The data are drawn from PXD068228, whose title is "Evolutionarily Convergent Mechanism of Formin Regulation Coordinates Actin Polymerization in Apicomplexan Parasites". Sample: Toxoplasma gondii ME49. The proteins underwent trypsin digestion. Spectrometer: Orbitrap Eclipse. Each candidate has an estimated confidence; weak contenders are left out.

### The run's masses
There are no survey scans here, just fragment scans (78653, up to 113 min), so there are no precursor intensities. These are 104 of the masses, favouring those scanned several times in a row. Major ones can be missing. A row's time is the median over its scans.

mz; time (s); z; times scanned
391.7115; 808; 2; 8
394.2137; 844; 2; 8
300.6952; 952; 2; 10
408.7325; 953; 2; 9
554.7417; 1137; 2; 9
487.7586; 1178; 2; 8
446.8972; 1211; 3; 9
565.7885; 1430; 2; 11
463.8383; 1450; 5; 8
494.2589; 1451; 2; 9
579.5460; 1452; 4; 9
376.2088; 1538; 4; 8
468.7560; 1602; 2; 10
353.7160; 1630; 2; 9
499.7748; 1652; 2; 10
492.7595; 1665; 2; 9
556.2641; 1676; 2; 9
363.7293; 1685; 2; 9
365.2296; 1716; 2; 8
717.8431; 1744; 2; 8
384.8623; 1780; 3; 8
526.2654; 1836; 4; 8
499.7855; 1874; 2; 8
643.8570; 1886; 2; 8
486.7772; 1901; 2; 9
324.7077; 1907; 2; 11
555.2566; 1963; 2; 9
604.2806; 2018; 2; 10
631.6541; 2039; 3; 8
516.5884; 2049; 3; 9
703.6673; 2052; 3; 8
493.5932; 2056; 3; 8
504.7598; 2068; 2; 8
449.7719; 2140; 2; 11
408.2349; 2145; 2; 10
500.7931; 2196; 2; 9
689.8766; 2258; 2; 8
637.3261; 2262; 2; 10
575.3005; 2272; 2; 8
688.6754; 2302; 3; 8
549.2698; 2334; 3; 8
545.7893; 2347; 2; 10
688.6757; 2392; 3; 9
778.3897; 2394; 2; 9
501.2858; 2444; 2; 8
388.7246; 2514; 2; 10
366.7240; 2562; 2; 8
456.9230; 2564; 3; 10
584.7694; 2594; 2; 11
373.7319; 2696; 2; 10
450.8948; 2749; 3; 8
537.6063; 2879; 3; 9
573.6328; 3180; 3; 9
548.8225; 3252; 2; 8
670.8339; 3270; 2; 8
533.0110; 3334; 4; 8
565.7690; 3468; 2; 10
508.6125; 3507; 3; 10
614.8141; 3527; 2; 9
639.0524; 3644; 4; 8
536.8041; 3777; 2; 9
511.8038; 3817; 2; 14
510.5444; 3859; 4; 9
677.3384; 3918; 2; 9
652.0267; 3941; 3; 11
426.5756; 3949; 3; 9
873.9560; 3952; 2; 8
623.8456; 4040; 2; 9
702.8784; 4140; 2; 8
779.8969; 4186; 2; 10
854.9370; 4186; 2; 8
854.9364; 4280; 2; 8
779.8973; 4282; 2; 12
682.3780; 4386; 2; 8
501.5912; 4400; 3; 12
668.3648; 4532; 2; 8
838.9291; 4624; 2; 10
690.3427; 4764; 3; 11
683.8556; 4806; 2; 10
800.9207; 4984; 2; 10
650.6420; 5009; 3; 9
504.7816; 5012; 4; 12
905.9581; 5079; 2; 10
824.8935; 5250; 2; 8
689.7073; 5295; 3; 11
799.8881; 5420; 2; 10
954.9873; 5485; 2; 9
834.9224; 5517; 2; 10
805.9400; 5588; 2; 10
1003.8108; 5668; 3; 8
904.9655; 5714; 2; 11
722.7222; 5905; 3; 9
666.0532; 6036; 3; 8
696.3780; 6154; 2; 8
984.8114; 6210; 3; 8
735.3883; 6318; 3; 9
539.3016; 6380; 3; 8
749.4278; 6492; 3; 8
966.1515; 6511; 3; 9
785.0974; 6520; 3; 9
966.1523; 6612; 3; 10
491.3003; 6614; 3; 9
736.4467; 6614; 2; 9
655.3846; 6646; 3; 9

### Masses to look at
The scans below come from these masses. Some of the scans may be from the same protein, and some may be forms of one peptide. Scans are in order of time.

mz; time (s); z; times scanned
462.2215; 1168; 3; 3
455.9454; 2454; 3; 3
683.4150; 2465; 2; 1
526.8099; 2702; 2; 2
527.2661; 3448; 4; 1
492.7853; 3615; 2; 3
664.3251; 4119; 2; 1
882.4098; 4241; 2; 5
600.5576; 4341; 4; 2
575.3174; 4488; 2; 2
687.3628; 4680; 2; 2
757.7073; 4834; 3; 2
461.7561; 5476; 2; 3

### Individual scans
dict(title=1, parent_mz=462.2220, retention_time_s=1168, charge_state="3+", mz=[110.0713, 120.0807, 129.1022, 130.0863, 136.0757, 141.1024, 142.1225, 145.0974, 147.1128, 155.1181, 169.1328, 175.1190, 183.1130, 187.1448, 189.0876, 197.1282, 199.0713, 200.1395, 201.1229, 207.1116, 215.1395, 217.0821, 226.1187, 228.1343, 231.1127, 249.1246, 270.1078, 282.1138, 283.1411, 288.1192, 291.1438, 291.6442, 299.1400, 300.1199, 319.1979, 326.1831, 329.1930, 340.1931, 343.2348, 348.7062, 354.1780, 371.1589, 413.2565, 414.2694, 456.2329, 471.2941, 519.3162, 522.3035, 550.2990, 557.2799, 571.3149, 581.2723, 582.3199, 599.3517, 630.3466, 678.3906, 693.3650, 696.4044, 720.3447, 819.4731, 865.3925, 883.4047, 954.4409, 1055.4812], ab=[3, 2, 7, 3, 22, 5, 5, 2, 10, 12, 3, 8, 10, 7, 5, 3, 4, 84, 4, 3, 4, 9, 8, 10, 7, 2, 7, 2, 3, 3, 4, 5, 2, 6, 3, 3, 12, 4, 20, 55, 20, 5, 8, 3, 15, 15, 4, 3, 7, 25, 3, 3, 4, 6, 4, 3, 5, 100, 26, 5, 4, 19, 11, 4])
Proposed peptide: LTDTAYYTGSHR
Conf.: high, 99%
Lower-ranked matches: n/a
Fragment annotation:
- y1, 175.12
- y4, 456.23
- y5, 557.28
- y6, 720.34
- y7, 883.40
- y8, 954.44
- y9, 1055.48
- b2, 215.14
- y7-H2O, 865.39
- b2-H2O, 197.13
- a2, 187.14
- internal-DTA-H2O, 270.11
- internal-DTA, 288.12
- Imm-H, 110.07
- Imm-Y, 136.08

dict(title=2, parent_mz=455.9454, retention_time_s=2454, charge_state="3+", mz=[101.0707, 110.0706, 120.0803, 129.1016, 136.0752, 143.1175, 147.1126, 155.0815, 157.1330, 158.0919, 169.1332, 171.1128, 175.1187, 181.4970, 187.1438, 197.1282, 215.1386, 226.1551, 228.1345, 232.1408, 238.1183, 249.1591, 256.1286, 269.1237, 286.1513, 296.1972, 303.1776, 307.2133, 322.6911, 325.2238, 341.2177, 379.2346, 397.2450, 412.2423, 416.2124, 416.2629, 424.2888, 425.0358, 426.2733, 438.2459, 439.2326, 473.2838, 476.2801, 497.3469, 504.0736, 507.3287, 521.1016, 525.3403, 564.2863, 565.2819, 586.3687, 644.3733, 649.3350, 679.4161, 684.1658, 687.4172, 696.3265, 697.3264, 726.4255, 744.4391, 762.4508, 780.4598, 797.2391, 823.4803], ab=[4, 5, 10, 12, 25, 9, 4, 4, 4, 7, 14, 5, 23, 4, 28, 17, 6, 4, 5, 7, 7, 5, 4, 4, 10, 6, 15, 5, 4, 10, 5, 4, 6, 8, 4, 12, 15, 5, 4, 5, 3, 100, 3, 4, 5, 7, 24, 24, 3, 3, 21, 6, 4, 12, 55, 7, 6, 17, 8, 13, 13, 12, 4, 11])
Proposed peptide: KPVVTPGTLGIQR
Conf.: high, 99%
Lower-ranked matches: n/a
Fragment annotation:
- y1, 175.12
- y2, 303.18
- y3, 416.26
- y4, 473.28
- y5, 586.37
- y6, 687.42
- y7, 744.44
- b2, 226.16
- b3, 325.22
- b4, 424.29
- b5, 525.34
- b7, 679.42
- b8, 780.46
- y1-NH3, 158.09
- y2-NH3, 286.15
- y7-H2O, 726.43
- y8-H2O, 823.48
- y8-H2O^2+, 412.24
- b3-H2O, 307.21
- b5-H2O, 507.33
- b8-H2O, 762.45
- a5, 497.35
- internal-LG-CO, 143.12
- internal-PG, 155.08
- internal-PV-CO, 169.13
- internal-LG, 171.11
- internal-TL-CO, 187.14
- internal-PV, 197.13
- internal-TL, 215.14
- internal-TPG-H2O, 238.12
- internal-TPG, 256.13
- internal-PVV, 296.20
- internal-PVVT, 397.25
- Imm-Q, 101.07

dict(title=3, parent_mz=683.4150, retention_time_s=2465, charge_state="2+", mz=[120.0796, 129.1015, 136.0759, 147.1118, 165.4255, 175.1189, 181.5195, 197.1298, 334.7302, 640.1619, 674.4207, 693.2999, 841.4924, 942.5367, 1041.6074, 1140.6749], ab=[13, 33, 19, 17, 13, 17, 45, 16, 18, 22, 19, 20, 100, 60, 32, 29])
Proposed peptide: KPVVTPGTLGIQR
Conf.: fairly high, 90%
Lower-ranked matches: n/a
Fragment annotation:
- y1, 175.12
- y8, 841.49
- y9, 942.54
- y10, 1041.61
- y11, 1140.67
- internal-PV, 197.13

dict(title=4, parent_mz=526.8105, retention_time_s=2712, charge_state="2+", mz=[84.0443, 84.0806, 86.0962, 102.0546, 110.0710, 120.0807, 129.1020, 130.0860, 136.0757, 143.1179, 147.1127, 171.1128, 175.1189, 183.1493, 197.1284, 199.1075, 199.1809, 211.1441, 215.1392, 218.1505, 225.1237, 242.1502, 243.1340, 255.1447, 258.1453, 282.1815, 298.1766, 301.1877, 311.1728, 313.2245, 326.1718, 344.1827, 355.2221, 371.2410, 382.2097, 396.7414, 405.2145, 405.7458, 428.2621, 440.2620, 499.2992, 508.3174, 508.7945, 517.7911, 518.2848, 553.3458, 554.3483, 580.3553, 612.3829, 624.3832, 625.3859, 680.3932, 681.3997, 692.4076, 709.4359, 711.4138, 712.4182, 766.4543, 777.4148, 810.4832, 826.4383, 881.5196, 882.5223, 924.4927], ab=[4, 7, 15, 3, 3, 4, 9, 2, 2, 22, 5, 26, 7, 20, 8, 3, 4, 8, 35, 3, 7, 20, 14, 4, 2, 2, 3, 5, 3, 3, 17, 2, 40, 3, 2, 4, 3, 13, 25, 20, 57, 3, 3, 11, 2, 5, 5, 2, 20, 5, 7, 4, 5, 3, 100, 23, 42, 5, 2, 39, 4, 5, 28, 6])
Proposed peptide: EITPIAGPVR
Conf.: high, 99%
Lower-ranked matches: n/a
Fragment annotation:
- y1, 175.12
- y3, 371.24
- y4, 428.26
- y5, 499.30
- y6, 612.38
- y7, 709.44
- y7^2+, 355.22
- y8, 810.48
- y8^2+, 405.75
- b2, 243.13
- b3, 344.18
- y7-NH3, 692.41
- y8-H2O^2+, 396.74
- b2-H2O, 225.12
- b3-H2O, 326.17
- a1, 102.05
- a2, 215.14
- internal-PI-CO, 183.15
- internal-PV, 197.13
- internal-TP, 199.11
- internal-PI, 211.14
- internal-PIA, 282.18
- Imm-E-H2O, 84.04
- Imm-L/I, 86.10
Another precursor seems to contribute: AVAVSALPAPR, charge 2, m/z 526.32; its peaks: b2 171.11, b3 242.15, y4 440.26, y5 553.35, y6 624.38, y7 711.41, y9 881.52

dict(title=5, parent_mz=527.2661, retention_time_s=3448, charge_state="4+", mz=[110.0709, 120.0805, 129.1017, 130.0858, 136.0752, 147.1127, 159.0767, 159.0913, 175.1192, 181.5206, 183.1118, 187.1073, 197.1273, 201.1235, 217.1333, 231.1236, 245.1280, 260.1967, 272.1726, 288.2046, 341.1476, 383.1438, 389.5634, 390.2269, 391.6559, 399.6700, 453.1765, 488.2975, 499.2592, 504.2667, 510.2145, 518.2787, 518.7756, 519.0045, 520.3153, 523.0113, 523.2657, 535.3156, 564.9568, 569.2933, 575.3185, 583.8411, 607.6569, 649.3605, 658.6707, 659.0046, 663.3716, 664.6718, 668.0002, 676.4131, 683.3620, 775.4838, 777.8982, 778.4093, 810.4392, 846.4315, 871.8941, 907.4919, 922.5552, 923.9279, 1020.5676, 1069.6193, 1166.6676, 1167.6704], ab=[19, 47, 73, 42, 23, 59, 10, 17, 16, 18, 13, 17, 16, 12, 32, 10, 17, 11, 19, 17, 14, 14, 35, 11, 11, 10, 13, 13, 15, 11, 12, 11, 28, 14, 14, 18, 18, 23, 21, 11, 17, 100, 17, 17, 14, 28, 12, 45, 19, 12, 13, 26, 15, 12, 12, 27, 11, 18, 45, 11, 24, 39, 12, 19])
Proposed peptide: NGDKHDDGTPFFVRPYIK
Conf.: high, 99%
Lower-ranked matches: n/a
Fragment annotation:
- y1, 147.11
- y2, 260.20
- y4, 520.32
- y5, 676.41
- y6, 775.48
- y7, 922.56
- y8, 1069.62
- y8^2+, 535.32
- y9, 1166.67
- y9^2+, 583.84
- y9^3+, 389.56
- y13^2+, 777.90
- y14^2+, 846.43
- y17^3+, 664.67
- b7^2+, 391.66
- b16^2+, 923.93
- y1-H2O, 129.10
- y1-NH3, 130.09
- b7-NH3^2+, 383.14
- b10-H2O^2+, 510.21
- prec-NH3^4+, 523.01
- internal-GT, 159.08
- internal-PF-CO, 217.13
- internal-PF, 245.13
- Imm-H, 110.07
- Imm-F, 120.08
- Imm-Y, 136.08
- prec-NH3^4+ isotope, 523.27

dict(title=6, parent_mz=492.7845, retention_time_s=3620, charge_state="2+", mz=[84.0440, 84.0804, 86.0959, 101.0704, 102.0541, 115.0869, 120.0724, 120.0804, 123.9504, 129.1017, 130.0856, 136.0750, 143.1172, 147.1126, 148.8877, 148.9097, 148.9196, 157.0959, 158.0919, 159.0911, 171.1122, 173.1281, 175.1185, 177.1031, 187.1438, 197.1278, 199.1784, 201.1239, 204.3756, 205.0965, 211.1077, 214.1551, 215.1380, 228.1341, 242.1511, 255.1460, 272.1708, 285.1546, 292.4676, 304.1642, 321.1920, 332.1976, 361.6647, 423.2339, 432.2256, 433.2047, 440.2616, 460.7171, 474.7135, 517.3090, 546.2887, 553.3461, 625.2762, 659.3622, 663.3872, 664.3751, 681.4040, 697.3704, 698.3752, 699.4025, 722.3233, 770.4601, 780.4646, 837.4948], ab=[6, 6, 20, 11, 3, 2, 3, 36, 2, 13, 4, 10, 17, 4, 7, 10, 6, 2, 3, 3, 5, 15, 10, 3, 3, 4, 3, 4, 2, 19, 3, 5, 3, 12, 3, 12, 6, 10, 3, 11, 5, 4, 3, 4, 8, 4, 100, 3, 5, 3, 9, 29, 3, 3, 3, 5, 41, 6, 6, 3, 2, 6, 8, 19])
Proposed peptide: FGVQIPAPR
Conf.: high, 99%
Lower-ranked matches: n/a
Fragment annotation:
- y1, 175.12
- y2, 272.17
- y4, 440.26
- y5, 553.35
- y6, 681.40
- y7, 780.46
- y8, 837.49
- b2, 205.10
- b3, 304.16
- b4, 432.23
- y1-NH3, 158.09
- y2-NH3, 255.15
- y4-NH3, 423.23
- y6-NH3, 664.38
- a2, 177.10
- internal-GV-CO, 129.10
- internal-GV, 157.10
- internal-QI-CO, 214.16
- internal-VQ, 228.13
- internal-QI, 242.15
- internal-GVQ, 285.15
- Imm-Q-NH3, 84.04
- Imm-L/I, 86.10
- Imm-Q, 101.07
- Imm-F, 120.08

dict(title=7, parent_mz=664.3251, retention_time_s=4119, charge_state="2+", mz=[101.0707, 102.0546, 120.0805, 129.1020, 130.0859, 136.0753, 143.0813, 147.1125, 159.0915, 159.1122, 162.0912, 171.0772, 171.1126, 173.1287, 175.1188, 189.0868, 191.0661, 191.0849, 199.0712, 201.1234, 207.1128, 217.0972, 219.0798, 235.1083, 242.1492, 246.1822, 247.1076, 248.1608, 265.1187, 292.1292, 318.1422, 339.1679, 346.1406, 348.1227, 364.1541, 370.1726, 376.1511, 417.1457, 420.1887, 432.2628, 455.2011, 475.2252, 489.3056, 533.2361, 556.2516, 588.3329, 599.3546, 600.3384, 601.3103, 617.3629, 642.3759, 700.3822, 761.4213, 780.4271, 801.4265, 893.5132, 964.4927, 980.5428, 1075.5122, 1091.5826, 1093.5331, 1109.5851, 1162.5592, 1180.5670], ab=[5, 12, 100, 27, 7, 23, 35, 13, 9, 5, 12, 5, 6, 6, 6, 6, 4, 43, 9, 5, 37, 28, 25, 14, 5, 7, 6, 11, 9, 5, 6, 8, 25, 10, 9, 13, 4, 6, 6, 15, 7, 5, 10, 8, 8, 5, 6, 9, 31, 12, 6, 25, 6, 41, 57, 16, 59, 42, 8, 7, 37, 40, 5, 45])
Proposed peptide: SMESLYQQITK
Conf.: fairly high, 90%
Lower-ranked matches: n/a
Fragment annotation:
- y1, 147.11
- y2, 248.16
- y4, 489.31
- y5, 617.36
- y6, 780.43
- y7, 893.51
- y8, 980.54
- y9, 1109.59
- b2, 219.08
- b3, 348.12
- y1-H2O, 129.10
- y1-NH3, 130.09
- y5-H2O, 599.35
- y5-NH3, 600.34
- y9-H2O, 1091.58
- b4-H2O, 417.15
- a2, 191.08
- internal-YQQ, 420.19
- Imm-Q, 101.07
- Imm-E, 102.05
- Imm-Y, 136.08

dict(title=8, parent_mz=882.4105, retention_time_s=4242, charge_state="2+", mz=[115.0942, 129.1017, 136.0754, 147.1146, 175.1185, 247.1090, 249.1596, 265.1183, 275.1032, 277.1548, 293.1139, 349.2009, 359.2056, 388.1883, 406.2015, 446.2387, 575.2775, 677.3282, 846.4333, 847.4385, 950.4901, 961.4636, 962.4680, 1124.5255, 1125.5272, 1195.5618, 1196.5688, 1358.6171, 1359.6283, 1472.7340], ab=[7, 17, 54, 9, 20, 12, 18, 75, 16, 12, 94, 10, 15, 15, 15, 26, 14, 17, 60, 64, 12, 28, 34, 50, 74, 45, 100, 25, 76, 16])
Proposed peptide: EYLYAYDGLTESPSR
Conf.: high, 99%
Lower-ranked matches: n/a
Fragment annotation:
- y1, 175.12
- y3, 359.21
- y4, 446.24
- y5, 575.28
- y8, 846.43
- y9, 961.46
- y10, 1124.53
- y11, 1195.56
- y12, 1358.62
- b2, 293.11
- b3, 406.20
- b2-H2O, 275.10
- b3-H2O, 388.19
- a2, 265.12
- internal-YL-CO, 249.16
- internal-YL, 277.15
- Imm-Y, 136.08
- y8 isotope, 847.44
- y9 isotope, 962.47

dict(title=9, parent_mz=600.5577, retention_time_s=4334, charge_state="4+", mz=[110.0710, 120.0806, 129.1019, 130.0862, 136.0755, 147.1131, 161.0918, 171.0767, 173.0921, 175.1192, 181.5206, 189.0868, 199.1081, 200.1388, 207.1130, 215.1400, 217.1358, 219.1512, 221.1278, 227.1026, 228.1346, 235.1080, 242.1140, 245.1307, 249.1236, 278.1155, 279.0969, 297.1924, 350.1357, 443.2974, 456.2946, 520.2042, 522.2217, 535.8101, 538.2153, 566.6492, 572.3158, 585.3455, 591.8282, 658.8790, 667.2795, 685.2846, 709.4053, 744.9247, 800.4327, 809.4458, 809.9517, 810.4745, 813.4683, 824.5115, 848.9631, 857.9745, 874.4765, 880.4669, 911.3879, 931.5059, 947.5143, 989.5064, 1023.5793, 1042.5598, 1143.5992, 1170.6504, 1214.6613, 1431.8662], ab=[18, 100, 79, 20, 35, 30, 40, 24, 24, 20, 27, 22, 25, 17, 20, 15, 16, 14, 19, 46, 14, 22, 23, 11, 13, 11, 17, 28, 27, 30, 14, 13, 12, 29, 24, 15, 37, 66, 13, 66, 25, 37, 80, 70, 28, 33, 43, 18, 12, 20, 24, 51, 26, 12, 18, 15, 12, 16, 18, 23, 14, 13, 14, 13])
Proposed peptide: TSAYDFPEATFVTRPC[Carbamidomethyl]LPAKK
Conf.: high, 99%
Lower-ranked matches: n/a
Fragment annotation:
- y1, 147.11
- y4, 443.30
- y7, 813.47
- y9^2+, 535.81
- y10^2+, 585.35
- y11^2+, 658.88
- y12^2+, 709.41
- y13^2+, 744.92
- y14^2+, 809.45
- y15^2+, 857.97
- y15^3+, 572.32
- y16^2+, 931.51
- b2, 189.09
- b5, 538.22
- b6, 685.28
- b8, 911.39
- y1-H2O, 129.10
- y1-NH3, 130.09
- y14-H2O^2+, 800.43
- y15-H2O^2+, 848.96
- b2-H2O, 171.08
- b3-H2O, 242.11
- b5-H2O, 520.20
- b6-H2O, 667.28
- a2, 161.09
- internal-AT, 173.09
- internal-PE-CO, 199.11
- internal-AK, 200.14
- internal-AY-CO, 207.11
- internal-FP-CO, 217.14
- internal-TF-CO, 221.13
- internal-PE, 227.10
- internal-AY, 235.11
- internal-FP, 245.13
- internal-TF, 249.12
- internal-YD, 279.10
- internal-PAK, 297.19
- internal-AYD, 350.14
- Imm-F, 120.08
- Imm-Y, 136.08
- y14^2+ isotope, 809.95

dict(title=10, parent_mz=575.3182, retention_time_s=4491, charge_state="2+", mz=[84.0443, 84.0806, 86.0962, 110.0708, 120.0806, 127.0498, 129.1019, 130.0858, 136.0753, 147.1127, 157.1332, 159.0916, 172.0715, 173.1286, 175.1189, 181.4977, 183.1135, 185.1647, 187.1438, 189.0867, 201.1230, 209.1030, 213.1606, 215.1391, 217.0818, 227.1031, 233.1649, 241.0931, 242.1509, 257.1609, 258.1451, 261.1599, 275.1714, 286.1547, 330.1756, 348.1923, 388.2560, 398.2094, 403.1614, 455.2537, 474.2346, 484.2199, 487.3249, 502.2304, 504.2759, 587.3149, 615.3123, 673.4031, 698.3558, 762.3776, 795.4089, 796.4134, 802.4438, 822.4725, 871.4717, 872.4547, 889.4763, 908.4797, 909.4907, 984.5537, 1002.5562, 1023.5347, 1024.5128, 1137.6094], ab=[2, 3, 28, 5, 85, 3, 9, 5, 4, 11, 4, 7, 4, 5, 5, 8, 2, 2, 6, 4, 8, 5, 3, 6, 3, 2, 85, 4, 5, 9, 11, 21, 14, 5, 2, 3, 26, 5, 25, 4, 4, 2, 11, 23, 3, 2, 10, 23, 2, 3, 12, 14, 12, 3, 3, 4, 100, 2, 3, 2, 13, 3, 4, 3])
Proposed peptide: FLSEWVIQK
Conf.: high, 99%
Lower-ranked matches: n/a
Fragment annotation:
- y1, 147.11
- y2, 275.17
- y3, 388.26
- y4, 487.32
- y5, 673.40
- y6, 802.44
- y7, 889.48
- y8, 1002.56
- b2, 261.16
- b3, 348.19
- b6, 762.38
- y1-H2O, 129.10
- y1-NH3, 130.09
- y2-H2O, 257.16
- y2-NH3, 258.15
- y7-H2O, 871.47
- y7-NH3, 872.45
- y8-H2O, 984.55
- a2, 233.16
- internal-LS-CO, 173.13
- internal-LS-H2O, 183.11
- internal-VI-CO, 185.16
- internal-SE-CO, 189.09
- internal-LS, 201.12
- internal-VI, 213.16
- internal-SE, 217.08
- internal-IQ, 242.15
- internal-WV, 286.15
- internal-SEW, 403.16
- internal-SEWV, 502.23
- Imm-E-H2O, 84.04
- Imm-K-NH3, 84.08
- Imm-L/I, 86.10
- Imm-F, 120.08
- Imm-W, 159.09

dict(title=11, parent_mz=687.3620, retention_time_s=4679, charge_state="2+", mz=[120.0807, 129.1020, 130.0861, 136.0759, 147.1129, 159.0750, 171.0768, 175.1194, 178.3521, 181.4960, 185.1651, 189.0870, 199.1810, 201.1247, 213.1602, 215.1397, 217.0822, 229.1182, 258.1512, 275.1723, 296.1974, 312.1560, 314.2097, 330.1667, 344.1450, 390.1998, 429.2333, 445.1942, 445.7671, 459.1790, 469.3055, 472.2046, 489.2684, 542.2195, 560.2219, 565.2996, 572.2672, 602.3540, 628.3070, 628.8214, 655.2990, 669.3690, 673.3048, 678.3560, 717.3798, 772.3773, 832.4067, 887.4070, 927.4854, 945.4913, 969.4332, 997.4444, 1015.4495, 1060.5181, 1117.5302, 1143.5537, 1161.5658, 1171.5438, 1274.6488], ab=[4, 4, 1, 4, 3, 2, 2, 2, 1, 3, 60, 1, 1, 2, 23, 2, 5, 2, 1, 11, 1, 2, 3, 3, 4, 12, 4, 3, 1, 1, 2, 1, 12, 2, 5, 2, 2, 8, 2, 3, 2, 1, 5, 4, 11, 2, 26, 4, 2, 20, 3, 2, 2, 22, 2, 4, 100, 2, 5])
Proposed peptide: VITDLDDIVDGAK
Conf.: high, 99%
Lower-ranked matches: n/a
Fragment annotation:
- y1, 147.11
- y3, 275.17
- y4, 390.20
- y5, 489.27
- y6, 602.35
- y7, 717.38
- y8, 832.41
- y9, 945.49
- y10, 1060.52
- y11, 1161.57
- y12, 1274.65
- b2, 213.16
- b3, 314.21
- b4, 429.23
- b7, 772.38
- y1-H2O, 129.10
- y1-NH3, 130.09
- y2-NH3, 201.12
- y9-H2O, 927.49
- y11-H2O, 1143.55
- y12-H2O^2+, 628.82
- b3-H2O, 296.20
- a2, 185.17
- prec-H2O^2+, 678.36
- internal-TD-CO, 189.09
- internal-IT, 215.14
- internal-TD, 217.08
- internal-DL, 229.12
- internal-ITD-H2O, 312.16
- internal-ITD, 330.17
- internal-DLD, 344.15
- internal-TDLD, 445.19

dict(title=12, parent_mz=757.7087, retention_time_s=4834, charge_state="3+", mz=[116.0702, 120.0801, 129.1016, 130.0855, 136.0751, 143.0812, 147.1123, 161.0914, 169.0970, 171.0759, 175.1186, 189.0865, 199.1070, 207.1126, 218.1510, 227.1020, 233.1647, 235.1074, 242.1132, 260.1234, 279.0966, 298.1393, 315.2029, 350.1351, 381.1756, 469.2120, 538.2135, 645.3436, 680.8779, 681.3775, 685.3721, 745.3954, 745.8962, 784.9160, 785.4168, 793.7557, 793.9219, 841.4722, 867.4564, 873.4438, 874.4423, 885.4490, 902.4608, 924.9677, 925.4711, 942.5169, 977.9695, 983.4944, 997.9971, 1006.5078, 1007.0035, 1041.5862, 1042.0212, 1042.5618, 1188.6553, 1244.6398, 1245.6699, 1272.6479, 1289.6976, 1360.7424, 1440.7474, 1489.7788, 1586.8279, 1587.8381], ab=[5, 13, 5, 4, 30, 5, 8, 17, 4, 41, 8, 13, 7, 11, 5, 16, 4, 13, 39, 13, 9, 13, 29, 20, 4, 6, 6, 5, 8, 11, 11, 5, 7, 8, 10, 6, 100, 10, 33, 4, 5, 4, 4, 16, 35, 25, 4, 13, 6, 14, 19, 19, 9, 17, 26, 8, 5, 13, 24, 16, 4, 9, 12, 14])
Against scan 9, this peptide measures about 128.10 Da lighter. Shared peaks include scan 9's b2, b5 and y1. Moved by the same mass, divided by the ion's charge: scan 9's y4 to 315.20 (y3 here), y7 to 685.37 (y6 here), y13^2+ to 680.88 (y12^2+ here), y14^2+ to 745.40 (y13^2+ here), y15^2+ to 793.92 (y14^2+ here).
Proposed peptide: TSAYDFPEATFVTRPC[Carbamidomethyl]LPAK
Conf.: high, 99%
Lower-ranked matches: n/a
Fragment annotation:
- y1, 147.11
- y2, 218.15
- y3, 315.20
- y6, 685.37
- y7, 841.47
- y8, 942.52
- y9, 1041.59
- y10, 1188.66
- y11, 1289.70
- y12, 1360.74
- y12^2+, 680.88
- y13, 1489.78
- y13^2+, 745.40
- y14, 1586.83
- y14^2+, 793.92
- y15^2+, 867.46
- y16^2+, 924.97
- y17^2+, 1006.51
- y18^2+, 1042.02
- b2, 189.09
- b3, 260.12
- b5, 538.21
- y1-H2O, 129.10
- y1-NH3, 130.09
- y14-H2O^2+, 784.92
- y14-NH3^2+, 785.42
- y17-NH3^2+, 998.00
- b2-H2O, 171.08
- b3-H2O, 242.11
- a2, 161.09
- internal-PA, 169.10
- internal-PE-CO, 199.11
- internal-AY-CO, 207.11
- internal-PE, 227.10
- internal-AY, 235.11
- internal-YD, 279.10
- internal-PEA, 298.14
- internal-AYD, 350.14
- Imm-F, 120.08
- Imm-Y, 136.08
- y12^2+ isotope, 681.38
- y13^2+ isotope, 745.90
- y17^2+ isotope, 1007.00
- y14 isotope, 1587.84

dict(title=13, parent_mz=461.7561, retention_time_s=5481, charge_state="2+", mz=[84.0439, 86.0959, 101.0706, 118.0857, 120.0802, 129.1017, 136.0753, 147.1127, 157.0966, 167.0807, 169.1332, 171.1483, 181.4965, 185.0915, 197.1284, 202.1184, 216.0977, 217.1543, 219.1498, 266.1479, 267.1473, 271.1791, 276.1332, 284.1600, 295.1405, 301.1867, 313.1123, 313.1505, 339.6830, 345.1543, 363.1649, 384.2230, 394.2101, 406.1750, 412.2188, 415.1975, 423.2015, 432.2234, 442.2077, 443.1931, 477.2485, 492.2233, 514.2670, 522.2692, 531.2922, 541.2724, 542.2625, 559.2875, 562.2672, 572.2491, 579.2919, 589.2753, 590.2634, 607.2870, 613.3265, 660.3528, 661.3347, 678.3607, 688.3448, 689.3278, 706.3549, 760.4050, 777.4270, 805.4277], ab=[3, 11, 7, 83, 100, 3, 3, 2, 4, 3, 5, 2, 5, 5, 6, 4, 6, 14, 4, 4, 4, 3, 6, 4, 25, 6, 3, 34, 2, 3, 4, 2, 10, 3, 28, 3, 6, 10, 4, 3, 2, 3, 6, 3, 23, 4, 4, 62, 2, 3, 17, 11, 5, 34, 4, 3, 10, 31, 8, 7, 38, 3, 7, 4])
Proposed peptide: VPSQFFVV
Conf.: high, 99%
Lower-ranked matches: n/a
Fragment annotation:
- y1, 118.09
- y2, 217.15
- b2, 197.13
- b3, 284.16
- b4, 412.22
- b5, 559.29
- b6, 706.35
- b7, 805.43
- b3-H2O, 266.15
- b4-H2O, 394.21
- b5-H2O, 541.27
- b5-NH3, 542.26
- b6-H2O, 688.34
- b6-NH3, 689.33
- a2, 169.13
- a4, 384.22
- a5, 531.29
- a6, 678.36
- a7, 777.43
- internal-PS-CO, 157.10
- internal-PS-H2O, 167.08
- internal-PS, 185.09
- internal-SQ, 216.10
- internal-QF, 276.13
- internal-PSQ-H2O, 295.14
- internal-PSQ, 313.15
- internal-SQF-H2O, 345.15
- internal-SQF, 363.16
- internal-QFF, 423.20
- internal-QFFV, 522.27
- internal-PSQFF, 607.29
- Imm-Q-NH3, 84.04
- Imm-Q, 101.07
- Imm-F, 120.08

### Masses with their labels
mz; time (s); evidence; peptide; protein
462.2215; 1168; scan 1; LTDTAYYTGSHR; Doublecortin domain-containing protein (A0A125YHL5)
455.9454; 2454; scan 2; KPVVTPGTLGIQR; Doublecortin domain-containing protein (A0A125YHL5)
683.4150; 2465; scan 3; KPVVTPGTLGIQR; Doublecortin domain-containing protein (A0A125YHL5)
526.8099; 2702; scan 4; EITPIAGPVR; Doublecortin domain-containing protein (A0A125YHL5)
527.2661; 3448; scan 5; NGDKHDDGTPFFVRPYIK; Doublecortin domain-containing protein (A0A125YHL5)
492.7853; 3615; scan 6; FGVQIPAPR; Doublecortin domain-containing protein (A0A125YHL5)
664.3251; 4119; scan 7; SMESLYQQITK; Doublecortin domain-containing protein (A0A125YHL5)
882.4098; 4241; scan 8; EYLYAYDGLTESPSR; Doublecortin domain-containing protein (A0A125YHL5)
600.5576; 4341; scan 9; TSAYDFPEATFVTRPC[Carbamidomethyl]LPAKK; Doublecortin domain-containing protein (A0A125YHL5)
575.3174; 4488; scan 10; FLSEWVIQK; Doublecortin domain-containing protein (A0A125YHL5)
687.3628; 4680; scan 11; VITDLDDIVDGAK; Doublecortin domain-containing protein (A0A125YHL5)
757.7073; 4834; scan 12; TSAYDFPEATFVTRPC[Carbamidomethyl]LPAK; Doublecortin domain-containing protein (A0A125YHL5)
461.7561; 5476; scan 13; VPSQFFVV; Doublecortin domain-containing protein (A0A125YHL5)

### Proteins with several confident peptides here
- Scans 1, 2, 3, 4, 5, 6, 7, 8, 9, 10, 11, 12 and 13: 12 peptides of Doublecortin domain-containing protein (TGME49_256030, A0A125YHL5). These scans cover residues 45-65, 76-87, 103-117, 131-152, 159-197, 206-218, 236-244 and 249-256 of its 256 residues.